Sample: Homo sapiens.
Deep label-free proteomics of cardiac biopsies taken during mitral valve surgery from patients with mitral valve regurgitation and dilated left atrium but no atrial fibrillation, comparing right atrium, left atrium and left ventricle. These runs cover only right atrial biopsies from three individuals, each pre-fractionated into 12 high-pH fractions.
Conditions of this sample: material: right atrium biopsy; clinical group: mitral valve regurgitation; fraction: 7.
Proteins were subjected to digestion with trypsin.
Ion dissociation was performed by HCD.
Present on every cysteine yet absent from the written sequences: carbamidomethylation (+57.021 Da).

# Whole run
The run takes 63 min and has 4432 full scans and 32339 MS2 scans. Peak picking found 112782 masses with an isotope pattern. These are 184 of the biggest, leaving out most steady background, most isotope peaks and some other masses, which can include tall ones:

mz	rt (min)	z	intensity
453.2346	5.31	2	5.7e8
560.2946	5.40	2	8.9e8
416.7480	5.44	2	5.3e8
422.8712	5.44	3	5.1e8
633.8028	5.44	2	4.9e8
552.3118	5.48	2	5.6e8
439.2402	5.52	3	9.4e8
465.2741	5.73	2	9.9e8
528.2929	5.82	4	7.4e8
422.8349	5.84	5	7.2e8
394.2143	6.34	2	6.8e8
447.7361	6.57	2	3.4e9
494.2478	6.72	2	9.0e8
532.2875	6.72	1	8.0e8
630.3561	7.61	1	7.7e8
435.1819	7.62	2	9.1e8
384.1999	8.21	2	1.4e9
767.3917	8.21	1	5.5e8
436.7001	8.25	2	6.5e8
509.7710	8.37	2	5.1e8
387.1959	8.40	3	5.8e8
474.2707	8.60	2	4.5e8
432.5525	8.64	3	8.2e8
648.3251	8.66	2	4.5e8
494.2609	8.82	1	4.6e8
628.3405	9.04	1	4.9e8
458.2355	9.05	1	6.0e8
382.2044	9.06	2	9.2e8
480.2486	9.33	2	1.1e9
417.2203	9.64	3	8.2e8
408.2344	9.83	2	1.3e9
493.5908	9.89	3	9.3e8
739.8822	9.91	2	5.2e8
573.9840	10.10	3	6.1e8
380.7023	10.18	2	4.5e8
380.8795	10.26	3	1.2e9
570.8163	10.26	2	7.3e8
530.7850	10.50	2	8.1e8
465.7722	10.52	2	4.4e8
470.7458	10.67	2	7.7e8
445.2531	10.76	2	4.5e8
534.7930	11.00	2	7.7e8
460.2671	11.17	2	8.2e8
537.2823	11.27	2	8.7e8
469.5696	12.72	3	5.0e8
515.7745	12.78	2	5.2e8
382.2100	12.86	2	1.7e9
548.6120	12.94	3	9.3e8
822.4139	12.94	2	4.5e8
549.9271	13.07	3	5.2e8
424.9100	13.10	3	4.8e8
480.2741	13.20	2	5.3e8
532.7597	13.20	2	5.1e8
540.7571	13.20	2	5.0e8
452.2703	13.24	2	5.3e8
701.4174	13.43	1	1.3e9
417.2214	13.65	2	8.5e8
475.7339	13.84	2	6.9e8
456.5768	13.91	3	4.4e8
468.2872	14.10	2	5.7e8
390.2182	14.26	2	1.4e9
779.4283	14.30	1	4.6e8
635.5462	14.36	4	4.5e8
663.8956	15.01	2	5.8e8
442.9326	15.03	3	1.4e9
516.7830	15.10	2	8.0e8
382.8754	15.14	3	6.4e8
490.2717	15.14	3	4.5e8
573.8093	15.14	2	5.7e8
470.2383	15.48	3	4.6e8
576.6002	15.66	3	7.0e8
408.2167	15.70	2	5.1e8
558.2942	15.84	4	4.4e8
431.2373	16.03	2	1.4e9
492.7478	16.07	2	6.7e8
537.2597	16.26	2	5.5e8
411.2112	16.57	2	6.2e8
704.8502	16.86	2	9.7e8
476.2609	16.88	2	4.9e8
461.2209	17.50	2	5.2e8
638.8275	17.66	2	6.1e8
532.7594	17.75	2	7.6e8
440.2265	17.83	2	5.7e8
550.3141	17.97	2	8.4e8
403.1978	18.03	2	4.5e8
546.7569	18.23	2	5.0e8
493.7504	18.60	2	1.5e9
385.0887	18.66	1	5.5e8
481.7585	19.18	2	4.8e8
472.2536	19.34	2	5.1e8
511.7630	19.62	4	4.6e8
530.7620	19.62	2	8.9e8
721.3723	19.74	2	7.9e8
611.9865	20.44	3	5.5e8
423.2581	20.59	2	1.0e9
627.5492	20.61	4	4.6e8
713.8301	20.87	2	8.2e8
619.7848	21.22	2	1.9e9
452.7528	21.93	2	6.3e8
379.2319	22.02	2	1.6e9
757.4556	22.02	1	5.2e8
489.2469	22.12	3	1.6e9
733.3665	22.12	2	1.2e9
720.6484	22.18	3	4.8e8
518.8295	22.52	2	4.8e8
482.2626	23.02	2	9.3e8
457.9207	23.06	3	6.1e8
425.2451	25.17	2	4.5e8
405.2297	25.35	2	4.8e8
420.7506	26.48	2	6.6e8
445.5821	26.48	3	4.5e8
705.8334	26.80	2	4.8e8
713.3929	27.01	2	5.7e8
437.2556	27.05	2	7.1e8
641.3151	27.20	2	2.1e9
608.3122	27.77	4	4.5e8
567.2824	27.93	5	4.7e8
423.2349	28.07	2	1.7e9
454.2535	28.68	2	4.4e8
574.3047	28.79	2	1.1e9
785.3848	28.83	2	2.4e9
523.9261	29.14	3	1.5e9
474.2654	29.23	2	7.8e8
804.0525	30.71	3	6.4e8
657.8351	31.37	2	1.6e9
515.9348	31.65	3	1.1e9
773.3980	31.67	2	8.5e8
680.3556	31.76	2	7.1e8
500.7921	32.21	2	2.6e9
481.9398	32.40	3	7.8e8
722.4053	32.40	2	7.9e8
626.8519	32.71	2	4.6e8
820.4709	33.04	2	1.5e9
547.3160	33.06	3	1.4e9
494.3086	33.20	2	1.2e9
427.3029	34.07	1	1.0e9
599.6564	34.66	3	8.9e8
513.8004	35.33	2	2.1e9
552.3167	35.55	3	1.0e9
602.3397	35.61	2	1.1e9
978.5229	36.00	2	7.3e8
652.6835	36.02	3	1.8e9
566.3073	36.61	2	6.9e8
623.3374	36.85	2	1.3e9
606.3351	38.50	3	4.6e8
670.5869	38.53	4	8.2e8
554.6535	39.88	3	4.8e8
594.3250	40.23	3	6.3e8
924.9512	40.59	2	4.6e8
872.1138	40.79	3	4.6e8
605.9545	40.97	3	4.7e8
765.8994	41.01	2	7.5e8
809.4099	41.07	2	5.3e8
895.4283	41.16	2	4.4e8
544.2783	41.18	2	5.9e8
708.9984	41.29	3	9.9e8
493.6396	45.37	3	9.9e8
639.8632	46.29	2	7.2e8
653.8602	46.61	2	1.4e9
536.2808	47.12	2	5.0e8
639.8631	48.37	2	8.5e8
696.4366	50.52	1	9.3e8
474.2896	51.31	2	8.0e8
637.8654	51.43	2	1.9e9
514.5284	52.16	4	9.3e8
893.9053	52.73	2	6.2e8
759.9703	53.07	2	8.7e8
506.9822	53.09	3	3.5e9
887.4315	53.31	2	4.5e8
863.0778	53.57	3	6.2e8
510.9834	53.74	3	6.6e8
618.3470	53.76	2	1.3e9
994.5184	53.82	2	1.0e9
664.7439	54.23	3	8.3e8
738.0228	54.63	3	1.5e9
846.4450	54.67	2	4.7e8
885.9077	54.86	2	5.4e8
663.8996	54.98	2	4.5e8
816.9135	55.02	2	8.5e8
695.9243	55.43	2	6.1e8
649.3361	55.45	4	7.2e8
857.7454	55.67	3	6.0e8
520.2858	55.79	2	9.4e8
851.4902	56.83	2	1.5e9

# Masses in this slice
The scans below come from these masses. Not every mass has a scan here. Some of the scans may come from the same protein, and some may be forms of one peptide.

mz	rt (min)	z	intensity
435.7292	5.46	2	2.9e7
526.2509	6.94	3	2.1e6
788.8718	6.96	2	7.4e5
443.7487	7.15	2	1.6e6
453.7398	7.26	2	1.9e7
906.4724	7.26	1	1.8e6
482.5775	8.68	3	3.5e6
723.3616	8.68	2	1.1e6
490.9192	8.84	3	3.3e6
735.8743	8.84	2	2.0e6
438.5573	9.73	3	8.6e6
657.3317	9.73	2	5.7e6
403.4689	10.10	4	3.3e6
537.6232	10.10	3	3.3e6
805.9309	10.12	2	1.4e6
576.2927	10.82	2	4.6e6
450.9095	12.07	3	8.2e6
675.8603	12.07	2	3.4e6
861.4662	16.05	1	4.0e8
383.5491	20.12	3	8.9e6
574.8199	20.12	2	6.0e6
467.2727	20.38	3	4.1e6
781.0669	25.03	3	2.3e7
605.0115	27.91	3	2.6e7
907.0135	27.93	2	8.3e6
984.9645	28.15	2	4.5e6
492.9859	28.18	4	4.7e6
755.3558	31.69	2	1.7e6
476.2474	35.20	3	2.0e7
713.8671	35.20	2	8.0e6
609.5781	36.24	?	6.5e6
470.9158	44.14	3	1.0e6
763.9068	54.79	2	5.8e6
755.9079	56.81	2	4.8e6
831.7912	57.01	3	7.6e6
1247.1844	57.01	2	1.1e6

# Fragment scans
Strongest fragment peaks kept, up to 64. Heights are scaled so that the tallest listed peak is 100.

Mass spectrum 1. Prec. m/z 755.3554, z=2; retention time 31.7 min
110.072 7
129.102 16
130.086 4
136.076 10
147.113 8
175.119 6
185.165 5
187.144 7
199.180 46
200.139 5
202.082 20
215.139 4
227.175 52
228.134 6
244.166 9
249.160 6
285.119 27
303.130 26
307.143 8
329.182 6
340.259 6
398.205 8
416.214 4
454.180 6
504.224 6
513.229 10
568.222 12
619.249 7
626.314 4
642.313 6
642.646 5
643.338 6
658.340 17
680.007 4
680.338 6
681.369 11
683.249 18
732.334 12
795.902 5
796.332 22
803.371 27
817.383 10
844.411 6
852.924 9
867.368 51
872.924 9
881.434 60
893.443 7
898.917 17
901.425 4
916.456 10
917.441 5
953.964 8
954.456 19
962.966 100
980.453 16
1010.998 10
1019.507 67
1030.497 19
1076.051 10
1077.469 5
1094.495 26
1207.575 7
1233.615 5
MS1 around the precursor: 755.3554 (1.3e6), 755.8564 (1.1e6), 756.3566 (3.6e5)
Ranking:
1. SNTLNIALDNM[Oxidation]CK [0.99]
Ions assigned:
* 147.113 = y1
* 307.143 = y2
* 454.180 = y3
* 568.222 = y4
* 683.249 = y5
* 796.332 = y6
* 867.368 = y7
* 980.453 = y8
* 1094.495 = y9
* 1207.575 = y10
* 202.082 = b2
* 303.130 = b3
* 416.214 = b4
* 643.338 = b6
* 129.102 = y1-H2O
* 130.086 = y1-NH3
* 504.224 = y4-CH4SO
* 619.249 = y5-CH4SO
* 732.334 = y6-CH4SO
* 803.371 = y7-CH4SO
* 916.456 = y8-CH4SO
* 1030.497 = y9-CH4SO
* 1077.469 = y9-NH3
* 285.119 = b3-H2O
* 398.205 = b4-H2O
* 513.229 = b5-NH3
* 626.314 = b6-NH3
* 329.182 = NTL internal

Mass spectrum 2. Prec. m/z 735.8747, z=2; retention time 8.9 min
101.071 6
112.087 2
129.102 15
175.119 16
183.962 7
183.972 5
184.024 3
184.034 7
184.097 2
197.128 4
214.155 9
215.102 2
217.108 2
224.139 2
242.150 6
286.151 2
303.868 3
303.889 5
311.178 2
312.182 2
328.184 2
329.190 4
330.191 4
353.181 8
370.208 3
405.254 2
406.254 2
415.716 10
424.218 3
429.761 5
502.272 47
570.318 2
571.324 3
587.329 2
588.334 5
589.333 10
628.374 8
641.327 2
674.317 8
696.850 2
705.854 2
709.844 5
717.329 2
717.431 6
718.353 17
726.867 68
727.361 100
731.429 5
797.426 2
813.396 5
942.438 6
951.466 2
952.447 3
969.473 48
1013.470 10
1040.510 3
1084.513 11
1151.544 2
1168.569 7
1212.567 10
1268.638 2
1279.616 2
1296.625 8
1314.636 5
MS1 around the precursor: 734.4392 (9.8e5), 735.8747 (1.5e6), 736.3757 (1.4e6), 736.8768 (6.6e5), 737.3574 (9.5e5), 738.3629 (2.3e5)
Ranking:
1. QLQAAERGDAQQR [0.99]
Ions assigned:
* 175.119 = y1
* 502.272 = y4
* 674.317 = y6
* 415.716 = y7 2+
* 242.150 = b2
* 370.208 = b3
* 641.327 = b6
* 797.426 = b7
* 969.473 = b9
* 1040.510 = b10
* 1168.569 = b11
* 1296.625 = b12
* 286.151 = y2-NH3
* 813.396 = y7-NH3
* 942.438 = y8-NH3
* 1013.470 = y9-NH3
* 1084.513 = y10-NH3
* 1212.567 = y11-NH3
* 224.139 = b2-H2O
* 353.181 = b3-NH3
* 424.218 = b4-NH3
* 951.466 = b9-H2O
* 952.447 = b9-NH3
* 1151.544 = b11-NH3
* 101.071 = a1
* 214.155 = a2
* 1268.638 = a12
* 726.867 = precursor-H2O 2+
* 727.361 = precursor-NH3 2+
* 112.087 = Imm-R-NH3

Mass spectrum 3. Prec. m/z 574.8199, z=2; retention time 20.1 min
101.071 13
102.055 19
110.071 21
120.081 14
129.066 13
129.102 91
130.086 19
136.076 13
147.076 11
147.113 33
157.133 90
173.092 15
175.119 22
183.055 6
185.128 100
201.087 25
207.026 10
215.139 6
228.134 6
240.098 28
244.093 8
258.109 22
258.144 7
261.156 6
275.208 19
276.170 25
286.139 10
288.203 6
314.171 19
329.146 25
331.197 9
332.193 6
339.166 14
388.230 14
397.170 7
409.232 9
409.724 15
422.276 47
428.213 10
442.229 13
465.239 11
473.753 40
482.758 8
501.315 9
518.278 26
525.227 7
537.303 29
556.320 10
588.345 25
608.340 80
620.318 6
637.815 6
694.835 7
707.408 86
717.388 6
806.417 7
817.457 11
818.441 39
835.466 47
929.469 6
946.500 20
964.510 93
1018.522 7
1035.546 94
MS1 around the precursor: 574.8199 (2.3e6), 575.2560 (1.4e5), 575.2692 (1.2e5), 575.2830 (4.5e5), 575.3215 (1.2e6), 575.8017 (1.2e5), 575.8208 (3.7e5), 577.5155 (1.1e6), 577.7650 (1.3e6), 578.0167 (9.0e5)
Ranking:
1. IAEQVADFKK [0.99]
Ions assigned:
* 147.113 = y1
* 275.208 = y2
* 422.276 = y3
* 537.303 = y4
* 608.340 = y5
* 707.408 = y6
* 835.466 = y7
* 964.510 = y8
* 482.758 = y8 2+
* 1035.546 = y9
* 518.278 = y9 2+
* 185.128 = b2
* 314.171 = b3
* 442.229 = b4
* 129.102 = y1-H2O
* 130.086 = y1-NH3
* 817.457 = y7-H2O
* 818.441 = y7-NH3
* 409.232 = y7-H2O 2+
* 409.724 = y7-NH3 2+
* 946.500 = y8-H2O
* 473.753 = y8-H2O 2+
* 1018.522 = y9-NH3
* 157.133 = a2
* 173.092 = AE-CO internal
* 201.087 = AE internal
* 228.134 = QV internal
* 240.098 = EQ-H2O internal
* 258.109 = EQ internal
* 276.170 = FK internal
* 286.139 = VAD internal
* 329.146 = AEQ internal
* 428.213 = AEQV internal
* 101.071 = Imm-Q
* 102.055 = Imm-E
* 120.081 = Imm-F

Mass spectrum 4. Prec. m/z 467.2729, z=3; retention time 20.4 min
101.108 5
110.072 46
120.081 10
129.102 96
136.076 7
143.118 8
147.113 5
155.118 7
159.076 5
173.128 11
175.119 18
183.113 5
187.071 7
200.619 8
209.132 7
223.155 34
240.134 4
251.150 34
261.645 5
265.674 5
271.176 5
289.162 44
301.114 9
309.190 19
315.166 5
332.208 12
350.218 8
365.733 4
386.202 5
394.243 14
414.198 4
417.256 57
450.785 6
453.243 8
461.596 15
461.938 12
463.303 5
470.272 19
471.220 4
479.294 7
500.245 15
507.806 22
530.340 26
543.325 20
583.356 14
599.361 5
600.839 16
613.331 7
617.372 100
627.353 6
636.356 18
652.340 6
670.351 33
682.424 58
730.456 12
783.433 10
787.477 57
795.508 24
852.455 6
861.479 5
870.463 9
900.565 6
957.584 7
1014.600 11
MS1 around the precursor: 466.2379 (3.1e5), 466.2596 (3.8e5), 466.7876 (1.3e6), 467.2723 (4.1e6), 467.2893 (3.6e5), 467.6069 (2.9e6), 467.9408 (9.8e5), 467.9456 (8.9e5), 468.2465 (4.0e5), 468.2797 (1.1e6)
Ranking:
1. KADAGGLGISIKGGR [0.99]
Ions assigned:
* 175.119 = y1
* 289.162 = y3
* 417.256 = y4
* 209.132 = y4 2+
* 530.340 = y5
* 265.674 = y5 2+
* 617.372 = y6
* 309.190 = y6 2+
* 730.456 = y7
* 365.733 = y7 2+
* 787.477 = y8
* 394.243 = y8 2+
* 900.565 = y9
* 450.785 = y9 2+
* 957.584 = y10
* 479.294 = y10 2+
* 1014.600 = y11
* 507.806 = y11 2+
* 543.325 = y12 2+
* 600.839 = y13 2+
* 636.356 = y14 2+
* 315.166 = b3
* 386.202 = b4
* 500.245 = b6
* 613.331 = b7
* 670.351 = b8
* 783.433 = b9
* 870.463 = b10
* 200.619 = y4-NH3 2+
* 599.361 = y6-H2O
* 627.353 = y14-H2O 2+
* 183.113 = b2-NH3
* 652.340 = b8-H2O
* 852.455 = b10-H2O
* 101.108 = a1
* 461.596 = precursor-NH3 3+
* 159.076 = AD-CO internal
* 187.071 = AD internal
* 301.114 = DAGG internal
Probably co-isolated: HLVLPPTR [z=2] - b2 251.150, b3 350.218, b4 463.303, y4 470.272, y5 583.356, y6 682.424, y7 795.508

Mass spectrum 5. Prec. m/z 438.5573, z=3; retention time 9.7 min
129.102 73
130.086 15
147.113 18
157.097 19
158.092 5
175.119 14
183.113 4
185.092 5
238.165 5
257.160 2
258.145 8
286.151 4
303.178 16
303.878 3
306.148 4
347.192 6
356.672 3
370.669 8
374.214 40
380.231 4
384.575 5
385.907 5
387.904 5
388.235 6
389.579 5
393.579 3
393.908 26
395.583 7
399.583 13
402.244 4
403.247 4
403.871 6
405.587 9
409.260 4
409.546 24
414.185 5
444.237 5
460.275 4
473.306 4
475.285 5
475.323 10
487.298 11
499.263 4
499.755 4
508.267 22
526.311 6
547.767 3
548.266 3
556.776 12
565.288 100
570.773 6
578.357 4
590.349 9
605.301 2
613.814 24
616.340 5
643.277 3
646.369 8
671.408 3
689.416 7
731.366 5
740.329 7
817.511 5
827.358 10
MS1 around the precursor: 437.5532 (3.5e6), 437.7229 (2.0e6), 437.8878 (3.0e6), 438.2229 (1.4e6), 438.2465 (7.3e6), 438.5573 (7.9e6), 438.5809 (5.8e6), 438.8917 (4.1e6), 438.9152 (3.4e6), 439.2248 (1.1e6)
Ranking:
1. SPNQRDEIAGAR [0.99]
Ions assigned:
* 175.119 = y1
* 303.178 = y3
* 374.214 = y4
* 487.298 = y5
* 616.340 = y6
* 731.366 = y7
* 444.237 = y8 2+
* 508.267 = y9 2+
* 565.288 = y10 2+
* 613.814 = y11 2+
* 409.546 = y11 3+
* 185.092 = b2
* 827.358 = b7
* 414.185 = b7 2+
* 158.092 = y1-NH3
* 286.151 = y3-NH3
* 499.263 = y9-H2O 2+
* 499.755 = y9-NH3 2+
* 556.776 = y10-NH3 2+
* 605.301 = y11-NH3 2+
* 157.097 = a2
* 740.329 = PNQRDE internal

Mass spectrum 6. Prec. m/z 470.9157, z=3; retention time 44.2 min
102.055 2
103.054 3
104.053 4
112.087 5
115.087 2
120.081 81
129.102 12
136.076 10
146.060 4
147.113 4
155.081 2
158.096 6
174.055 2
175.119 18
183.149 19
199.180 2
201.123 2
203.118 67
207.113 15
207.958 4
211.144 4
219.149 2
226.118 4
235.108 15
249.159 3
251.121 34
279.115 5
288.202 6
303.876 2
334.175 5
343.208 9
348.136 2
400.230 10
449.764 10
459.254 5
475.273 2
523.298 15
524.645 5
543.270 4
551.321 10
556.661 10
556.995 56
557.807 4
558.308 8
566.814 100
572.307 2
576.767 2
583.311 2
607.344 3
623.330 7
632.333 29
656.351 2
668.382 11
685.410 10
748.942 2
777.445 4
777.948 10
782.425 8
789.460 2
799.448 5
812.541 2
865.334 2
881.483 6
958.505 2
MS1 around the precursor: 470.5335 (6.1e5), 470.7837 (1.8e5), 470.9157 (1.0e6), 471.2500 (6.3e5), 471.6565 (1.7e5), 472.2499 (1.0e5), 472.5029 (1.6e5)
Ranking:
1. FMSFVNPLSGRR [0.99]
Ions assigned:
* 175.119 = y1
* 475.273 = y4
* 685.410 = y6
* 343.208 = y6 2+
* 799.448 = y7
* 400.230 = y7 2+
* 449.764 = y8 2+
* 523.298 = y9 2+
* 566.814 = y10 2+
* 632.333 = y11 2+
* 279.115 = b2
* 668.382 = y6-NH3
* 782.425 = y7-NH3
* 557.807 = y10-H2O 2+
* 623.330 = y11-H2O 2+
* 348.136 = b3-H2O
* 251.121 = a2
* 183.149 = PL-CO internal
* 201.123 = LS internal
* 207.113 = SF-CO internal
* 211.144 = PL internal
* 235.108 = SF internal
* 334.175 = SFV internal
* 104.053 = Imm-M
* 112.087 = Imm-R-NH3
* 120.081 = Imm-F

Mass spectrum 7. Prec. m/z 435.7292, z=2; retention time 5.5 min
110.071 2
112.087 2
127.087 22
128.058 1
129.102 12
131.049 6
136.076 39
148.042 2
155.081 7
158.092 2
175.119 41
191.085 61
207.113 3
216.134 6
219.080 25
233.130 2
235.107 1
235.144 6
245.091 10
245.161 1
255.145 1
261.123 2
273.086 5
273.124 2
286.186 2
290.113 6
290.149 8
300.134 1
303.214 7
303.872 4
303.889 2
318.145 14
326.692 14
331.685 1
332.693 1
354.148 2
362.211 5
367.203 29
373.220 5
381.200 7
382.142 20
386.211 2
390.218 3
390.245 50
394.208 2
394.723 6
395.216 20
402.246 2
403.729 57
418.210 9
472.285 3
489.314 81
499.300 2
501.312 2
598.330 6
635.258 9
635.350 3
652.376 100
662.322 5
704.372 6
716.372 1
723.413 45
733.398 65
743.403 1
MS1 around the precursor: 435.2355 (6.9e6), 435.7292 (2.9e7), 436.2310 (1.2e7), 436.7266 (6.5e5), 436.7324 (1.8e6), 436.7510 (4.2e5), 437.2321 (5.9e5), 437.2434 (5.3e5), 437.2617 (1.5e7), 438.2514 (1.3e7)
Ranking:
1. M[Oxidation]AYVSKR [0.99]
Ions assigned:
* 175.119 = y1
* 303.214 = y2
* 390.245 = y3
* 489.314 = y4
* 245.161 = y4 2+
* 652.376 = y5
* 326.692 = y5 2+
* 723.413 = y6
* 362.211 = y6 2+
* 219.080 = b2
* 382.142 = b3
* 158.092 = y1-NH3
* 286.186 = y2-NH3
* 373.220 = y3-NH3
* 472.285 = y4-NH3
* 635.350 = y5-NH3
* 155.081 = b2-CH4SO
* 318.145 = b3-CH4SO
* 191.085 = a2
* 354.148 = a3
* 403.729 = precursor-CH4SO 2+
* 207.113 = AY-CO internal
* 216.134 = SK internal
* 235.107 = AY internal
* 112.087 = Imm-R-NH3
* 136.076 = Imm-Y

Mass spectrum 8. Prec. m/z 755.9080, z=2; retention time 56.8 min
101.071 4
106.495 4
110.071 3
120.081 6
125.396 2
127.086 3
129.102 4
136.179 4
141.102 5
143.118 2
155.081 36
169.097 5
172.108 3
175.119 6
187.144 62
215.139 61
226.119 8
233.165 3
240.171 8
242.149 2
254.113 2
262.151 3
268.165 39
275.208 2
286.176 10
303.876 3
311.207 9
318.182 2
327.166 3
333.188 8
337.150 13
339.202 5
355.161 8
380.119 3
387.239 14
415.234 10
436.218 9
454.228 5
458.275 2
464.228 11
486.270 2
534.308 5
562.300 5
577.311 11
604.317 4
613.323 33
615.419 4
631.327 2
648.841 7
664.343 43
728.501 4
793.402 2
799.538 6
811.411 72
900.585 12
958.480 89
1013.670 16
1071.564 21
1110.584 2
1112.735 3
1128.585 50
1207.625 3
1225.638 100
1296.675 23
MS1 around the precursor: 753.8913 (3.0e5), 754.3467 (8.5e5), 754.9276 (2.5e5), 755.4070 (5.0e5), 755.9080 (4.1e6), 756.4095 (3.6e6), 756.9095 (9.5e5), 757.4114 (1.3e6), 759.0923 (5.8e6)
Ranking:
1. TLAPGLFFSLMASR [0.99]
Ions assigned:
* 175.119 = y1
* 262.151 = y2
* 333.188 = y3
* 464.228 = y4
* 577.311 = y5
* 664.343 = y6
* 811.411 = y7
* 958.480 = y8
* 1071.564 = y9
* 1128.585 = y10
* 1225.638 = y11
* 613.323 = y11 2+
* 1296.675 = y12
* 648.841 = y12 2+
* 215.139 = b2
* 286.176 = b3
* 793.402 = y7-H2O
* 1110.584 = y10-H2O
* 1207.625 = y11-H2O
* 604.317 = y11-H2O 2+
* 268.165 = b3-H2O
* 187.144 = a2
* 127.086 = PG-CO internal
* 141.102 = AP-CO internal
* 155.081 = PG internal
* 169.097 = AP internal
* 226.119 = APG internal
* 318.182 = GLF internal
* 339.202 = LAPG internal
* 415.234 = PGLF internal
* 562.300 = PGLFF internal
* 120.081 = Imm-F

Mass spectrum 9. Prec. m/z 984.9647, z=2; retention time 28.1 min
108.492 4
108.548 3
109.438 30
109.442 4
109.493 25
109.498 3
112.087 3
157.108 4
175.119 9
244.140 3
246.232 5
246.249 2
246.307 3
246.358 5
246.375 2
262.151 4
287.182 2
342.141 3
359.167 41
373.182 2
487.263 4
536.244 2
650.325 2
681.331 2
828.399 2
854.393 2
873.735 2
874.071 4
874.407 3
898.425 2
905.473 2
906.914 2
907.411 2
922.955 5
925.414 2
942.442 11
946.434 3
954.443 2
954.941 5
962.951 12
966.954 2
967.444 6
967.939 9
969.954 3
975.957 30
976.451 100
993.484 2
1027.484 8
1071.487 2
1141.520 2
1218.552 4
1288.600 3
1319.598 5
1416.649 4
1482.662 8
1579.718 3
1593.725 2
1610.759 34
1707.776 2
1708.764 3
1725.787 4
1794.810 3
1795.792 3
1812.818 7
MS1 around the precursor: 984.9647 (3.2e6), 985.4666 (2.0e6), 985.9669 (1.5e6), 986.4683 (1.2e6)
Ranking:
1. RSDKYTFENFQYQSR [0.99]
Ions assigned:
* 175.119 = y1
* 262.151 = y2
* 681.331 = y5
* 828.399 = y6
* 942.442 = y7
* 1071.487 = y8
* 536.244 = y8 2+
* 1218.552 = y9
* 1319.598 = y10
* 1482.662 = y11
* 1610.759 = y12
* 1725.787 = y13
* 1812.818 = y14
* 906.914 = y14 2+
* 244.140 = b2
* 359.167 = b3
* 487.263 = b4
* 650.325 = b5
* 1027.484 = b8
* 1141.520 = b9
* 1288.600 = b10
* 1416.649 = b11
* 1579.718 = b12
* 1707.776 = b13
* 854.393 = b13 2+
* 1794.810 = b14
* 157.108 = y1-H2O
* 373.182 = y3-NH3
* 925.414 = y7-NH3
* 1593.725 = y12-NH3
* 1708.764 = y13-NH3
* 1795.792 = y14-NH3
* 342.141 = b3-NH3
* 975.957 = precursor-H2O 2+
* 976.451 = precursor-NH3 2+
* 112.087 = Imm-R-NH3
* 907.411 = y14 2+ M+1

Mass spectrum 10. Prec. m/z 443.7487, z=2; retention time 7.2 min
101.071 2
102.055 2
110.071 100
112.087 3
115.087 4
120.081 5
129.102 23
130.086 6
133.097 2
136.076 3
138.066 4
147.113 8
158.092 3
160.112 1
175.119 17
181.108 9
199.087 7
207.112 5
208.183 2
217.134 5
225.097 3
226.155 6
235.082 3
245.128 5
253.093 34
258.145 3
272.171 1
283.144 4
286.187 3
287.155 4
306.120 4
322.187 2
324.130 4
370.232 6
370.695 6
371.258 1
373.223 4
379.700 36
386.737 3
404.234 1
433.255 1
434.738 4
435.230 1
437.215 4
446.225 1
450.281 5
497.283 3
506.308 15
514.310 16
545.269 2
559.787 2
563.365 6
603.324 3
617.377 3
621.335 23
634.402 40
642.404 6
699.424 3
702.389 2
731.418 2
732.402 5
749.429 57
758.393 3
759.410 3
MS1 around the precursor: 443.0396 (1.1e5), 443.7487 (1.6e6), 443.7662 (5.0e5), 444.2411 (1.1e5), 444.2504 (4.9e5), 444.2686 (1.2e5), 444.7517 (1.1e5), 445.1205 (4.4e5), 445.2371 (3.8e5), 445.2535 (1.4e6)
Ranking:
1. HDAIFRK [0.99]
Ions assigned:
* 147.113 = y1
* 450.281 = y3
* 563.365 = y4
* 634.402 = y5
* 749.429 = y6
* 253.093 = b2
* 324.130 = b3
* 437.215 = b4
* 370.695 = b6 2+
* 129.102 = y1-H2O
* 130.086 = y1-NH3
* 286.187 = y2-NH3
* 433.255 = y3-NH3
* 617.377 = y5-NH3
* 731.418 = y6-H2O
* 732.402 = y6-NH3
* 235.082 = b2-H2O
* 306.120 = b3-H2O
* 225.097 = a2
* 434.738 = precursor-H2O 2+
* 435.230 = precursor-NH3 2+
* 110.071 = Imm-H
* 112.087 = Imm-R-NH3
* 120.081 = Imm-F

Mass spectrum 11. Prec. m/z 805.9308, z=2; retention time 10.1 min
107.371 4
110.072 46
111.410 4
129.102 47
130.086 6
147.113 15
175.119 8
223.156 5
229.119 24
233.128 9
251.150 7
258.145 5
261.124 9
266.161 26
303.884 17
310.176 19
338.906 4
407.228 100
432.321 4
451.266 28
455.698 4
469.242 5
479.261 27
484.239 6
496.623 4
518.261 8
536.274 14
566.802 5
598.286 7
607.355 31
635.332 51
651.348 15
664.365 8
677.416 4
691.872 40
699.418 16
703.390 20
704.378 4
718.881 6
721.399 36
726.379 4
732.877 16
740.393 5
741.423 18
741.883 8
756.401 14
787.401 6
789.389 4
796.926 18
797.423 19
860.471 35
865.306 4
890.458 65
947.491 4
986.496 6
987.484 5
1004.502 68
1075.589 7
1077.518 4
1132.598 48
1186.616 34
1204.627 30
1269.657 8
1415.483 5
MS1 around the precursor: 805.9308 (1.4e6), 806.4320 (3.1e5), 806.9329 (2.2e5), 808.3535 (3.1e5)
Ranking:
1. VELHKNPEKEPYK [0.99]
Ions assigned:
* 147.113 = y1
* 310.176 = y2
* 407.228 = y3
* 536.274 = y4
* 664.365 = y5
* 890.458 = y7
* 1004.502 = y8
* 1132.598 = y9
* 566.802 = y9 2+
* 1269.657 = y10
* 635.332 = y10 2+
* 691.872 = y11 2+
* 756.401 = y12 2+
* 229.119 = b2
* 479.261 = b4
* 607.355 = b5
* 721.399 = b6
* 947.491 = b8
* 1075.589 = b9
* 1204.627 = b10
* 651.348 = b11 2+
* 732.877 = b12 2+
* 129.102 = y1-H2O
* 130.086 = y1-NH3
* 518.261 = y4-H2O
* 986.496 = y8-H2O
* 987.484 = y8-NH3
* 703.390 = b6-H2O
* 704.378 = b6-NH3
* 1186.616 = b10-H2O
* 451.266 = a4
* 796.926 = precursor-H2O 2+
* 797.423 = precursor-NH3 2+
* 223.156 = LH-CO internal
* 233.128 = PY-CO internal
* 251.150 = LH internal
* 258.145 = EK internal
* 261.124 = PY internal
* 266.161 = HK internal
* 469.242 = KNPE internal
* 484.239 = PEKE internal
* 110.072 = Imm-H

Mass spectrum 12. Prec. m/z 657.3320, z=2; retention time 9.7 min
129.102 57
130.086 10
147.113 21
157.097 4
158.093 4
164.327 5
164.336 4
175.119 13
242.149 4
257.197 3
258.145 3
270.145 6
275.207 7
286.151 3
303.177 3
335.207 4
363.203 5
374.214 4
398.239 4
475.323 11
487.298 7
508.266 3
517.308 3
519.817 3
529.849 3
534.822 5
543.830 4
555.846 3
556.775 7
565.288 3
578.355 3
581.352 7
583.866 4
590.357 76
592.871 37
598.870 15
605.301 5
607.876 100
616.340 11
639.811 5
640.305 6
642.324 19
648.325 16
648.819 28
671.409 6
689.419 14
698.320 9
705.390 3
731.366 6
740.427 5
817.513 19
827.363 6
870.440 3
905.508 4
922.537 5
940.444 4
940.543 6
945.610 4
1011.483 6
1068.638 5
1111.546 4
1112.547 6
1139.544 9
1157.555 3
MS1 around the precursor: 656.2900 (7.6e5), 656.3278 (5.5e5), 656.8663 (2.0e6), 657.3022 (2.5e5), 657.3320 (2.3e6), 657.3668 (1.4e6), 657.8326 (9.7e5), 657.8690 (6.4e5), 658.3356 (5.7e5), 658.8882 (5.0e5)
Same neutral mass as scan 5, in a different charge state and at about the same time. Recurring here: scan 5's y1, y3, y4, y5, y6, y7, y9 2+ and y10 2+.
Ranking:
1. SPNQRDEIAGAR [0.99]
Ions assigned:
* 175.119 = y1
* 303.177 = y3
* 374.214 = y4
* 487.298 = y5
* 616.340 = y6
* 731.366 = y7
* 508.266 = y9 2+
* 565.288 = y10 2+
* 698.320 = b6
* 827.363 = b7
* 940.444 = b8
* 1011.483 = b9
* 1139.544 = b11
* 158.093 = y1-NH3
* 286.151 = y3-NH3
* 870.440 = y8-NH3
* 1112.547 = y10-NH3
* 556.775 = y10-NH3 2+
* 605.301 = y11-NH3 2+
* 157.097 = a2
* 1111.546 = a11
* 648.325 = precursor-H2O 2+
* 648.819 = precursor-NH3 2+
* 242.149 = IAG internal

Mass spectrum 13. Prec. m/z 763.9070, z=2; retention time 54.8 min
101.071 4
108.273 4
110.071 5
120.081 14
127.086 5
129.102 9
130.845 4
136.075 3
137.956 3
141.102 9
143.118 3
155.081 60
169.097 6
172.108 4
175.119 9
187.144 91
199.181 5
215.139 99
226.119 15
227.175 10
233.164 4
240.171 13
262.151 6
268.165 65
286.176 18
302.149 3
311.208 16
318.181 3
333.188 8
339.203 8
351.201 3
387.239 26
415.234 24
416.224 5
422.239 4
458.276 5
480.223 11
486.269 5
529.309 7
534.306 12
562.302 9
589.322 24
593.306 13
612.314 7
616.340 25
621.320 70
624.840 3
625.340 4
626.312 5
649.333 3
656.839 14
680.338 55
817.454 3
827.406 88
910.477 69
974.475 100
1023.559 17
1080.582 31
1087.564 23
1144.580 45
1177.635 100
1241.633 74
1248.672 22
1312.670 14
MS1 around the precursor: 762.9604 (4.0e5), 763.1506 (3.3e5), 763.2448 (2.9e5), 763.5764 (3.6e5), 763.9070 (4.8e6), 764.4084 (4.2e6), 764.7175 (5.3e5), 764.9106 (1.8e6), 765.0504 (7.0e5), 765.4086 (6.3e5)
Relative to scan 8, the neutral mass is about 16.00 Da heavier. Shared peaks include scan 8's b2, b3, y1, y2 and y3. Shifted by that mass: that scan's y4 to 480.223, y5 to 593.306, y6 to 680.338, y7 to 827.406, y8 to 974.475.
Ranking:
1. TLAPGLFFSLM[Oxidation]ASR [0.99]
Ions assigned:
* 175.119 = y1
* 262.151 = y2
* 333.188 = y3
* 480.223 = y4
* 593.306 = y5
* 680.338 = y6
* 827.406 = y7
* 974.475 = y8
* 1087.564 = y9
* 1144.580 = y10
* 1241.633 = y11
* 621.320 = y11 2+
* 1312.670 = y12
* 656.839 = y12 2+
* 215.139 = b2
* 286.176 = b3
* 416.224 = y4-CH4SO
* 529.309 = y5-CH4SO
* 616.340 = y6-CH4SO
* 910.477 = y8-CH4SO
* 1023.559 = y9-CH4SO
* 1080.582 = y10-CH4SO
* 1177.635 = y11-CH4SO
* 589.322 = y11-CH4SO 2+
* 612.314 = y11-H2O 2+
* 1248.672 = y12-CH4SO
* 624.840 = y12-CH4SO 2+
* 268.165 = b3-H2O
* 422.239 = b5-H2O
* 187.144 = a2
* 127.086 = PG-CO internal
* 141.102 = AP-CO internal
* 155.081 = PG internal
* 169.097 = AP internal
* 226.119 = APG internal
* 318.181 = GLF internal
* 339.203 = LAPG internal
* 415.234 = PGLF internal
* 562.302 = PGLFF internal
* 649.333 = PGLFFS internal
* 120.081 = Imm-F
* 625.340 = y12-CH4SO 2+ M+1

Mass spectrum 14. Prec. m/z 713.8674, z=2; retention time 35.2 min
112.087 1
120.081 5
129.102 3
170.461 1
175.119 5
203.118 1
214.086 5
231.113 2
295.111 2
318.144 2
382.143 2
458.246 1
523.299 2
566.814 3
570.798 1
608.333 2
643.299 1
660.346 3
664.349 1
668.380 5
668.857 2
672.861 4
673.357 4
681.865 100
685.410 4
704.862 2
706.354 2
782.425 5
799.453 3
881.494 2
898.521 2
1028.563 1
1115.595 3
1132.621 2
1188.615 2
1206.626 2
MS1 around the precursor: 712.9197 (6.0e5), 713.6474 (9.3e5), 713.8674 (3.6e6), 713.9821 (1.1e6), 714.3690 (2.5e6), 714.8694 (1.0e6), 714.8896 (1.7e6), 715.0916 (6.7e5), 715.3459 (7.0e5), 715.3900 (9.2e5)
Against scan 6, the neutral mass is about 15.99 Da heavier. Shared peaks include that scan's y1, y6, y7, y9 2+ and y10 2+. Moved by the same mass: that scan's b2 to 295.111.
Ranking:
1. FM[Oxidation]SFVNPLSGRR [0.99]
Ions assigned:
* 175.119 = y1
* 685.410 = y6
* 799.453 = y7
* 898.521 = y8
* 523.299 = y9 2+
* 1132.621 = y10
* 566.814 = y10 2+
* 295.111 = b2
* 382.143 = b3
* 458.246 = y4-NH3
* 668.380 = y6-NH3
* 782.425 = y7-NH3
* 881.494 = y8-NH3
* 1028.563 = y9-NH3
* 1115.595 = y10-NH3
* 231.113 = b2-CH4SO
* 318.144 = b3-CH4SO
* 1188.615 = b11-CH4SO
* 681.865 = precursor-CH4SO 2+
* 704.862 = precursor-H2O 2+
* 112.087 = Imm-R-NH3
* 120.081 = Imm-F

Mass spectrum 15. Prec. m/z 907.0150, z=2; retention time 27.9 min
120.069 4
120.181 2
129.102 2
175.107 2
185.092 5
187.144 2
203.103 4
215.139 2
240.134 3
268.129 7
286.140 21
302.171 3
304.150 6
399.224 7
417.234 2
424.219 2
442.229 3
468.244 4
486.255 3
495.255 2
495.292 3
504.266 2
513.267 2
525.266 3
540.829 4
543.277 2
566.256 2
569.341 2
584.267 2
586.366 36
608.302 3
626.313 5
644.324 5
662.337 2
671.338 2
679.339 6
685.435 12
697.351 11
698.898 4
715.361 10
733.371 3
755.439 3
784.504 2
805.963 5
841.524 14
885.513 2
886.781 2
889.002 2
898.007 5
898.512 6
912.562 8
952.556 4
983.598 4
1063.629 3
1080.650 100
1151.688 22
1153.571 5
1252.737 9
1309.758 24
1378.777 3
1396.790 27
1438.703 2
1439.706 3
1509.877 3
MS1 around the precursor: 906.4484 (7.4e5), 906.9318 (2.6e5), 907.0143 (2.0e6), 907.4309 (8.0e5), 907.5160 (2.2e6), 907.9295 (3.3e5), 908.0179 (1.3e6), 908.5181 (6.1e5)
Ranking:
1. TTTLSGTAPAAGVVPSRVK [0.99]
Ions assigned:
* 586.366 = y5
* 685.435 = y6
* 784.504 = y7
* 841.524 = y8
* 912.562 = y9
* 983.598 = y10
* 1080.650 = y11
* 540.829 = y11 2+
* 1151.688 = y12
* 1252.737 = y13
* 1309.758 = y14
* 1396.790 = y15
* 698.898 = y15 2+
* 1509.877 = y16
* 755.439 = y16 2+
* 805.963 = y17 2+
* 203.103 = b2
* 304.150 = b3
* 417.234 = b4
* 504.266 = b5
* 662.337 = b7
* 733.371 = b8
* 129.102 = y1-H2O
* 569.341 = y5-NH3
* 1063.629 = y11-NH3
* 1378.777 = y15-H2O
* 185.092 = b2-H2O
* 286.140 = b3-H2O
* 399.224 = b4-H2O
* 486.255 = b5-H2O
* 543.277 = b6-H2O
* 644.324 = b7-H2O
* 715.361 = b8-H2O
* 175.107 = a2
* 898.007 = precursor-H2O 2+
* 187.144 = TL-CO internal
* 215.139 = TL internal
* 240.134 = APA internal
* 302.171 = TLS internal
* 495.292 = PAAGVV internal
* 898.512 = precursor-H2O 2+ M+1

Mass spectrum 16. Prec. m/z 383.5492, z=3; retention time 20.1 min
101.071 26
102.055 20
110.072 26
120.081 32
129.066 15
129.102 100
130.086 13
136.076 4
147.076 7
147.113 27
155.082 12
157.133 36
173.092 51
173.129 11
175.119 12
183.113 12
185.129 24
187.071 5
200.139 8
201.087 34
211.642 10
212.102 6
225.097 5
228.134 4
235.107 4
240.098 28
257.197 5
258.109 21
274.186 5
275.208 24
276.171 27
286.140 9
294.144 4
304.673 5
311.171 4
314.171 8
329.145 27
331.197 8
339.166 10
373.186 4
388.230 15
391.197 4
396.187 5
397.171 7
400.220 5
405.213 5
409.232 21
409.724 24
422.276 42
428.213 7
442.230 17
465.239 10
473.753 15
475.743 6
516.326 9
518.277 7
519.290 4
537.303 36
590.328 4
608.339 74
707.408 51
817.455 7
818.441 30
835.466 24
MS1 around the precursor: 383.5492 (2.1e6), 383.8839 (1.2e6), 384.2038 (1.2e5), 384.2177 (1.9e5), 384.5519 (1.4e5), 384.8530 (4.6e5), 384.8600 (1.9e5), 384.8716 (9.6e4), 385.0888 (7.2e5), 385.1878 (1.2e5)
Same neutral mass as scan 3, in a different charge state and at about the same time. The peaks in common include that scan's y1, y2, y3, y4, y5, y6, y7 and y9 2+.
Ranking:
1. IAEQVADFKK [0.99]
Ions assigned:
* 147.113 = y1
* 275.208 = y2
* 422.276 = y3
* 211.642 = y3 2+
* 537.303 = y4
* 608.339 = y5
* 304.673 = y5 2+
* 707.408 = y6
* 835.466 = y7
* 518.277 = y9 2+
* 185.129 = b2
* 314.171 = b3
* 442.230 = b4
* 129.102 = y1-H2O
* 130.086 = y1-NH3
* 257.197 = y2-H2O
* 519.290 = y4-H2O
* 590.328 = y5-H2O
* 817.455 = y7-H2O
* 818.441 = y7-NH3
* 409.232 = y7-H2O 2+
* 409.724 = y7-NH3 2+
* 473.753 = y8-H2O 2+
* 157.133 = a2
* 173.092 = AE-CO internal
* 187.071 = AD internal
* 200.139 = QV-CO internal
* 201.087 = AE internal
* 228.134 = QV internal
* 240.098 = EQ-H2O internal
* 258.109 = EQ internal
* 276.171 = FK internal
* 286.140 = VAD internal
* 329.145 = AEQ internal
* 391.197 = DFK internal
* 428.213 = AEQV internal
* 101.071 = Imm-Q
* 102.055 = Imm-E
* 120.081 = Imm-F

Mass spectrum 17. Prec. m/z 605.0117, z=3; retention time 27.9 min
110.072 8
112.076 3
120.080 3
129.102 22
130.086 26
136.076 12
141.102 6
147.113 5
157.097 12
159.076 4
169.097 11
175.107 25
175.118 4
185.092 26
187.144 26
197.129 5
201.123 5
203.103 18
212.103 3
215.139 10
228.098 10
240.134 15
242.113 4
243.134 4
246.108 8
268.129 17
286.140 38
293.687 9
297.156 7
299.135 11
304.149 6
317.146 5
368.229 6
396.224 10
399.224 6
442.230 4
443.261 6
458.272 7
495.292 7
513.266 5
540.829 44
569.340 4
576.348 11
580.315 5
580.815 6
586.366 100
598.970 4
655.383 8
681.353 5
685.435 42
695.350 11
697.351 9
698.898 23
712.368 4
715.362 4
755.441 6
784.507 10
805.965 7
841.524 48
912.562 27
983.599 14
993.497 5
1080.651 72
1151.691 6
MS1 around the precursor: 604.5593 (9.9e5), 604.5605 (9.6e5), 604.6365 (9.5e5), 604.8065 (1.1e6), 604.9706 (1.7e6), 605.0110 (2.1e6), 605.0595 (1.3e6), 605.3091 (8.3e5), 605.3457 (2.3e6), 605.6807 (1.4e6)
The same neutral mass as scan 15, at another charge and at about the same time. Recurring here: scan 15's y9, y10, y11, y11 2+, y12, y15 2+, y16 2+ and y17 2+.
Ranking:
1. TTTLSGTAPAAGVVPSRVK [0.99]
Ions assigned:
* 147.113 = y1
* 586.366 = y5
* 293.687 = y5 2+
* 685.435 = y6
* 784.507 = y7
* 841.524 = y8
* 912.562 = y9
* 983.599 = y10
* 1080.651 = y11
* 540.829 = y11 2+
* 1151.691 = y12
* 576.348 = y12 2+
* 655.383 = y14 2+
* 698.898 = y15 2+
* 755.441 = y16 2+
* 805.965 = y17 2+
* 203.103 = b2
* 304.149 = b3
* 129.102 = y1-H2O
* 130.086 = y1-NH3
* 569.340 = y5-NH3
* 185.092 = b2-H2O
* 286.140 = b3-H2O
* 399.224 = b4-H2O
* 715.362 = b8-H2O
* 175.107 = a2
* 141.102 = AP-CO internal
* 157.097 = GV internal
* 159.076 = GT internal
* 169.097 = AP internal
* 187.144 = TL-CO internal
* 197.129 = VP internal
* 201.123 = LS internal
* 215.139 = TL internal
* 228.098 = SGT-H2O internal
* 240.134 = APA internal
* 246.108 = SGT internal
* 297.156 = PAAG internal
* 317.146 = SGTA internal
* 396.224 = PAAGV internal
* 495.292 = PAAGVV internal

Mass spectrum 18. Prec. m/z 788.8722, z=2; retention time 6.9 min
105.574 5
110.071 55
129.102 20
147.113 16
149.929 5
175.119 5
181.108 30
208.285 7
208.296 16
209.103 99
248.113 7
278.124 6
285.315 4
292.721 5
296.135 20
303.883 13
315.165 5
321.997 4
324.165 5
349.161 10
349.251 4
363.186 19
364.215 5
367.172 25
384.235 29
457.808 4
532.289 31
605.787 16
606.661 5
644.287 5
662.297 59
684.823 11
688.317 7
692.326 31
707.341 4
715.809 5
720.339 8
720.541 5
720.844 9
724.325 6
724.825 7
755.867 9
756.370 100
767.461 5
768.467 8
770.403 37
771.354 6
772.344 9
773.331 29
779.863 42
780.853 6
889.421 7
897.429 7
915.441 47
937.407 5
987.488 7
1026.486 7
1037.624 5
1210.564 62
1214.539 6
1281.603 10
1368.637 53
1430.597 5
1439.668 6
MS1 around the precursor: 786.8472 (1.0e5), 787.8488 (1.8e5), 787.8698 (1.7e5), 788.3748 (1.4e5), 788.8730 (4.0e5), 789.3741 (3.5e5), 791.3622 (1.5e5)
Ranking:
1. HASAPSHVQPSDSEK [0.99]
Ions assigned:
* 147.113 = y1
* 363.186 = y3
* 662.297 = y6
* 889.421 = y8
* 1026.486 = y9
* 1210.564 = y11
* 605.787 = y11 2+
* 1281.603 = y12
* 1368.637 = y13
* 684.823 = y13 2+
* 1439.668 = y14
* 720.339 = y14 2+
* 209.103 = b2
* 296.135 = b3
* 367.172 = b4
* 688.317 = b7
* 915.441 = b9
* 1214.539 = b12
* 715.809 = b14 2+
* 129.102 = y1-H2O
* 644.287 = y6-H2O
* 772.344 = y7-H2O
* 773.331 = y7-NH3
* 278.124 = b3-H2O
* 349.161 = b4-H2O
* 897.429 = b9-H2O
* 181.108 = a2
* 779.863 = precursor-H2O 2+
* 324.165 = SHV internal
* 110.071 = Imm-H
* 720.844 = y14 2+ M+1

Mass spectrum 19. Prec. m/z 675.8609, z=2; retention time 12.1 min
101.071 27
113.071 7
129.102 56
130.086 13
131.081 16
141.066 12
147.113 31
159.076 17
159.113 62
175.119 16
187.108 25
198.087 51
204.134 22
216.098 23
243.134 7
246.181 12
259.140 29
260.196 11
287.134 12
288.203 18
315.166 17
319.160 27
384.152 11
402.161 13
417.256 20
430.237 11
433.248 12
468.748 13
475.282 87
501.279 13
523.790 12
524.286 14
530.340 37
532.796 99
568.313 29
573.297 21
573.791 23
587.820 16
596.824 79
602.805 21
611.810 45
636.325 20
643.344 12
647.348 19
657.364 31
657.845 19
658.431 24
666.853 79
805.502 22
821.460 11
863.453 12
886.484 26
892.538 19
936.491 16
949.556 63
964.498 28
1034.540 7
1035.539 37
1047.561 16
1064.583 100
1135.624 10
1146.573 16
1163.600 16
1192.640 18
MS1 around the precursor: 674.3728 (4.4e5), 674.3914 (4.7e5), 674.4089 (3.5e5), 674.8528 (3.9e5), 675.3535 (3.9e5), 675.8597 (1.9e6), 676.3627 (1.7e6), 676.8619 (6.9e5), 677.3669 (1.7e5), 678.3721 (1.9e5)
Ranking:
1. GTGAN[Deamidated]GSFKLNRK [0.99]
Ions assigned:
* 147.113 = y1
* 417.256 = y3
* 530.340 = y4
* 658.431 = y5
* 805.502 = y6
* 892.538 = y7
* 949.556 = y8
* 475.282 = y8 2+
* 1064.583 = y9
* 532.796 = y9 2+
* 1135.624 = y10
* 568.313 = y10 2+
* 1192.640 = y11
* 596.824 = y11 2+
* 647.348 = y12 2+
* 159.076 = b2
* 216.098 = b3
* 287.134 = b4
* 402.161 = b5
* 602.805 = b12 2+
* 129.102 = y1-H2O
* 130.086 = y1-NH3
* 1047.561 = y9-NH3
* 523.790 = y9-H2O 2+
* 524.286 = y9-NH3 2+
* 587.820 = y11-H2O 2+
* 141.066 = b2-H2O
* 198.087 = b3-H2O
* 384.152 = b5-H2O
* 131.081 = a2
* 259.140 = a4
* 666.853 = precursor-H2O 2+

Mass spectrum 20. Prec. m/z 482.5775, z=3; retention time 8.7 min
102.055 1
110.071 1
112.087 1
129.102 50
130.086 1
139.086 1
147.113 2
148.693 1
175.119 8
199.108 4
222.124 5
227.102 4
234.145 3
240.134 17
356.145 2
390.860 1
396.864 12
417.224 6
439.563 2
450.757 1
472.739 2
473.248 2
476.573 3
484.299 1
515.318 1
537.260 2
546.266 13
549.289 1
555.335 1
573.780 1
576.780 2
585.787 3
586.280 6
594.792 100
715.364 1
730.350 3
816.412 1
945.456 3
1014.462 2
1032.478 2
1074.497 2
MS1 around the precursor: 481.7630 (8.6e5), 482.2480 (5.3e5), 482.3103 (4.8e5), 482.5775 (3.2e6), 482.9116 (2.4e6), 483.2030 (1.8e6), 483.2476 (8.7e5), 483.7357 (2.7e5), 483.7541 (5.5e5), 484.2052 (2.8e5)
Ranking:
1. EKPEETCAAVRR [0.90]
Ions assigned:
* 175.119 = y1
* 417.224 = y7 2+
* 546.266 = y9 2+
* 594.792 = y10 2+
* 396.864 = y10 3+
* 439.563 = y11 3+
* 484.299 = y4-NH3
* 555.335 = y5-NH3
* 715.364 = y6-NH3
* 816.412 = y7-NH3
* 945.456 = y8-NH3
* 472.739 = y8-H2O 2+
* 1074.497 = y9-NH3
* 537.260 = y9-H2O 2+
* 585.787 = y10-H2O 2+
* 586.280 = y10-NH3 2+
* 240.134 = b2-H2O
* 102.055 = a1
* 476.573 = precursor-H2O 3+
* 199.108 = PE-CO internal
* 227.102 = PE internal
* 356.145 = PEE internal
* 112.087 = Imm-R-NH3

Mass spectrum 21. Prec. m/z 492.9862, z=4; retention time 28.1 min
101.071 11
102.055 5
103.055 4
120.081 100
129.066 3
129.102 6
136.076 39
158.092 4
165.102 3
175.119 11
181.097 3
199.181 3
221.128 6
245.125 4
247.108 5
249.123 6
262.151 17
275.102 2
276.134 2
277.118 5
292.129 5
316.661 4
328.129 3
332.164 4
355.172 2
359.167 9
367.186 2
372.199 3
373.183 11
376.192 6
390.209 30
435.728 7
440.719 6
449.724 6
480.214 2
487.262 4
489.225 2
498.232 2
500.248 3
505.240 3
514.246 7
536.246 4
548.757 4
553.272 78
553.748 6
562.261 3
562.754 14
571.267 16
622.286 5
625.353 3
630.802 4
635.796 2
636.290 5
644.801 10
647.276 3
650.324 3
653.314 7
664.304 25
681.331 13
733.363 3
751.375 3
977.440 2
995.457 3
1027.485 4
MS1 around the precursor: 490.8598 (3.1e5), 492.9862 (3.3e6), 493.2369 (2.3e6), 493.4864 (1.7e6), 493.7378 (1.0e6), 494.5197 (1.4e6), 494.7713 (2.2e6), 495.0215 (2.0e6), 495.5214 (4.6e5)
Same neutral mass as scan 9, in a different charge state and at about the same time. The peaks in common include that scan's b3, b4, b5, b8, y1, y2, y5 and y8 2+.
Ranking:
1. RSDKYTFENFQYQSR [0.99]
Ions assigned:
* 175.119 = y1
* 262.151 = y2
* 390.209 = y3
* 553.272 = y4
* 681.331 = y5
* 536.246 = y8 2+
* 359.167 = b3
* 487.262 = b4
* 650.324 = b5
* 751.375 = b6
* 376.192 = b6 2+
* 449.724 = b7 2+
* 1027.485 = b8
* 514.246 = b8 2+
* 571.267 = b9 2+
* 644.801 = b10 2+
* 158.092 = y1-NH3
* 245.125 = y2-NH3
* 372.199 = y3-H2O
* 373.183 = y3-NH3
* 664.304 = y5-NH3
* 332.164 = y5-H2O 2+
* 316.661 = b5-H2O 2+
* 733.363 = b6-H2O
* 367.186 = b6-H2O 2+
* 440.719 = b7-H2O 2+
* 505.240 = b8-H2O 2+
* 562.261 = b9-H2O 2+
* 562.754 = b9-NH3 2+
* 635.796 = b10-H2O 2+
* 636.290 = b10-NH3 2+
* 221.128 = TF-CO internal
* 249.123 = TF internal
* 276.134 = FQ internal
* 277.118 = FE internal
* 292.129 = QY internal
* 101.071 = Imm-Q
* 102.055 = Imm-E
* 120.081 = Imm-F
* 136.076 = Imm-Y

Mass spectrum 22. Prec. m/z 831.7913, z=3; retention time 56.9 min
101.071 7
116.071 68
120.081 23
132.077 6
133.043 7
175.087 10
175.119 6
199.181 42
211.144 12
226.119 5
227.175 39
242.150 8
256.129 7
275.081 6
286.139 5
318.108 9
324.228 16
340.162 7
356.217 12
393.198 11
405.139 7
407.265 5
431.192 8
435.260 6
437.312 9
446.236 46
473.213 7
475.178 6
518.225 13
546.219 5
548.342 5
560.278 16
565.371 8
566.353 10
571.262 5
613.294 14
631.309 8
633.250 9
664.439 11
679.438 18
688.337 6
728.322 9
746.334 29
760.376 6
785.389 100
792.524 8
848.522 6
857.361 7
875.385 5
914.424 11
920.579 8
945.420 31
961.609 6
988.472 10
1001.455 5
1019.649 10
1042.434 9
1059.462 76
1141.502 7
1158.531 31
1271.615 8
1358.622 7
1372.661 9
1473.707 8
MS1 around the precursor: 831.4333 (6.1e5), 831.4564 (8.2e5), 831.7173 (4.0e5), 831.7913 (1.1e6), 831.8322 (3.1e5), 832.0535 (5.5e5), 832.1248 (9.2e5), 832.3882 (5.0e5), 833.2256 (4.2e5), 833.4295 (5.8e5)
Ranking:
1. LLEPLIIQVTTLVNCPQNPSSR selected as M+1 [0.99]
Ions assigned:
* 175.119 = y1
* 446.236 = y4
* 560.278 = y5
* 688.337 = y6
* 785.389 = y7
* 393.198 = y7 2+
* 945.420 = y8
* 473.213 = y8 2+
* 1059.462 = y9
* 1158.531 = y10
* 1271.615 = y11
* 1372.661 = y12
* 1473.707 = y13
* 227.175 = b2
* 356.217 = b3
* 566.353 = b5
* 679.438 = b6
* 792.524 = b7
* 920.579 = b8
* 1019.649 = b9
* 1042.434 = y9-NH3
* 1141.502 = y10-NH3
* 435.260 = b4-H2O
* 548.342 = b5-H2O
* 199.181 = a2
* 211.144 = PL internal
* 226.119 = PQ internal
* 242.150 = IQ internal
* 275.081 = NC internal
* 324.228 = PLI internal
* 340.162 = PQN internal
* 437.312 = PLII internal
* 565.371 = PLIIQ internal
* 664.439 = PLIIQV internal
* 101.071 = Imm-Q
* 133.043 = Imm-C(cam)

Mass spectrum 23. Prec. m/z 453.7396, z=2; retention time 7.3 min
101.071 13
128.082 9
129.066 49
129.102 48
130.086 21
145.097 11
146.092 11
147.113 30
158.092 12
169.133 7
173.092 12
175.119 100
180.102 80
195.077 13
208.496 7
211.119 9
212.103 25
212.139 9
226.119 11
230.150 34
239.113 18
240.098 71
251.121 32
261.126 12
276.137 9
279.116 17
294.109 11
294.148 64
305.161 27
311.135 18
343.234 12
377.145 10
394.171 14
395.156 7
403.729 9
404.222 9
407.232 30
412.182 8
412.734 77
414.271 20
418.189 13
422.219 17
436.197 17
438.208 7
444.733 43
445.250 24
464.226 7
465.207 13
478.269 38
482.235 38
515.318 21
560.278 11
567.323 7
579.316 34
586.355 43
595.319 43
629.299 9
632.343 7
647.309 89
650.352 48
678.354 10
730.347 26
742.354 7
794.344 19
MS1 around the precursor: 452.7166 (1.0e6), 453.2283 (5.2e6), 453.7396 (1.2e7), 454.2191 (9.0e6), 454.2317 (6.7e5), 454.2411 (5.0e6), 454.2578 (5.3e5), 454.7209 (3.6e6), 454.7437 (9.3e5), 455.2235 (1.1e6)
Ranking:
1. QQATAIM[Oxidation]K [0.99]
Ions assigned:
* 147.113 = y1
* 294.148 = y2
* 407.232 = y3
* 478.269 = y4
* 579.316 = y5
* 650.352 = y6
* 129.102 = y1-H2O
* 130.086 = y1-NH3
* 230.150 = y2-CH4SO
* 276.137 = y2-H2O
* 343.234 = y3-CH4SO
* 414.271 = y4-CH4SO
* 515.318 = y5-CH4SO
* 586.355 = y6-CH4SO
* 632.343 = y6-H2O
* 239.113 = b2-H2O
* 240.098 = b2-NH3
* 311.135 = b3-NH3
* 412.182 = b4-NH3
* 482.235 = b5-H2O
* 595.319 = b6-H2O
* 742.354 = b7-H2O
* 101.071 = a1
* 444.733 = precursor-H2O 2+
Probably co-isolated: LM[Oxidation]SDNGVR [z=2] - y1 175.119, b2 261.126, y4 445.250, y5 560.278, y6 647.309, y7 794.344

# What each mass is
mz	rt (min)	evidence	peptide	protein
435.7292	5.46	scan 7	M[Oxidation]AYVSKR	SNTA1
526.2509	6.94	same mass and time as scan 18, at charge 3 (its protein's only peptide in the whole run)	HASAPSHVQPSDSEK	TBC1D4 (rests on one peptide)
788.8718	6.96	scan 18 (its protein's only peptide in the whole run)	HASAPSHVQPSDSEK	TBC1D4 (rests on one peptide)
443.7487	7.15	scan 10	HDAIFRK	EIF4G2
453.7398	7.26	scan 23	QQATAIM[Oxidation]K	MYOZ2
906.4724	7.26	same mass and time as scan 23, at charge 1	QQATAIM[Oxidation]K	MYOZ2
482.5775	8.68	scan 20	EKPEETCAAVRR	CTNNA3
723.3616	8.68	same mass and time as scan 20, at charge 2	EKPEETCAAVRR	CTNNA3
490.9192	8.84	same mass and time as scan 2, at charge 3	QLQAAERGDAQQR	LAMA4
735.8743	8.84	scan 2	QLQAAERGDAQQR	LAMA4
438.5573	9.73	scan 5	SPNQRDEIAGAR	CTNNA3
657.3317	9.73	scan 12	SPNQRDEIAGAR	CTNNA3
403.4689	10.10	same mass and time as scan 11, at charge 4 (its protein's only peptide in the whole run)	VELHKNPEKEPYK	KIFBP (rests on one peptide)
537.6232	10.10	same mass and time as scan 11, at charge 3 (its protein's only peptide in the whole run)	VELHKNPEKEPYK	KIFBP (rests on one peptide)
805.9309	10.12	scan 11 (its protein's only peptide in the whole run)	VELHKNPEKEPYK	KIFBP (rests on one peptide)
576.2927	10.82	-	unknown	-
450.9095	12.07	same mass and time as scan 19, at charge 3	GTGAN[Deamidated]GSFKLNRK	H1-10
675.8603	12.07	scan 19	GTGAN[Deamidated]GSFKLNRK	H1-10
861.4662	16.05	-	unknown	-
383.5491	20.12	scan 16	IAEQVADFKK	CTNNA3
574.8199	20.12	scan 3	IAEQVADFKK	CTNNA3
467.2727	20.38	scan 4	KADAGGLGISIKGGR	SNTA1
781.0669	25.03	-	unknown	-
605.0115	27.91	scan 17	TTTLSGTAPAAGVVPSRVK	MAP4
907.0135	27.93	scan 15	TTTLSGTAPAAGVVPSRVK	MAP4
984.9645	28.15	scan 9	RSDKYTFENFQYQSR	MYOZ2
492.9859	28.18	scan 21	RSDKYTFENFQYQSR	MYOZ2
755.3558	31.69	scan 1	SNTLNIALDNM[Oxidation]CK	CTNNA3
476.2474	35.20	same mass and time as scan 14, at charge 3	FM[Oxidation]SFVNPLSGRR	MYOZ2
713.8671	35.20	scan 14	FM[Oxidation]SFVNPLSGRR	MYOZ2
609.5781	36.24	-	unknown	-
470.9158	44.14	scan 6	FMSFVNPLSGRR	MYOZ2
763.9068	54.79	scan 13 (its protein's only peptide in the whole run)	TLAPGLFFSLM[Oxidation]ASR	DHRS7B (rests on one peptide)
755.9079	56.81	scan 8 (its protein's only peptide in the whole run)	TLAPGLFFSLMASR	DHRS7B (rests on one peptide)
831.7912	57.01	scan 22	LLEPLIIQVTTLVNCPQNPSSR selected as M+1	CTNNA3
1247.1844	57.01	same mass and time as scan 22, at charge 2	LLEPLIIQVTTLVNCPQNPSSR selected as M+1	CTNNA3

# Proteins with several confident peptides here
- Scans 1, 3, 5, 12, 16, 20 and 22: 5 peptides of Catenin alpha-3 (CTNNA3, Q9UI47). These scans cover residues 26-47, 197-208, 356-368, 673-682 and 862-873 of its 895 residues.
- Scans 4 and 7: 2 peptides of Alpha-1-syntrophin (SNTA1, Q13424). These scans cover residues 92-106 and 219-225 of its 505 residues.
- Scans 6, 9, 14, 21 and 23: 3 peptides of Myozenin-2 (MYOZ2, Q9NPC6). These scans cover residues 13-20, 64-78 and 219-230 of its 264 residues.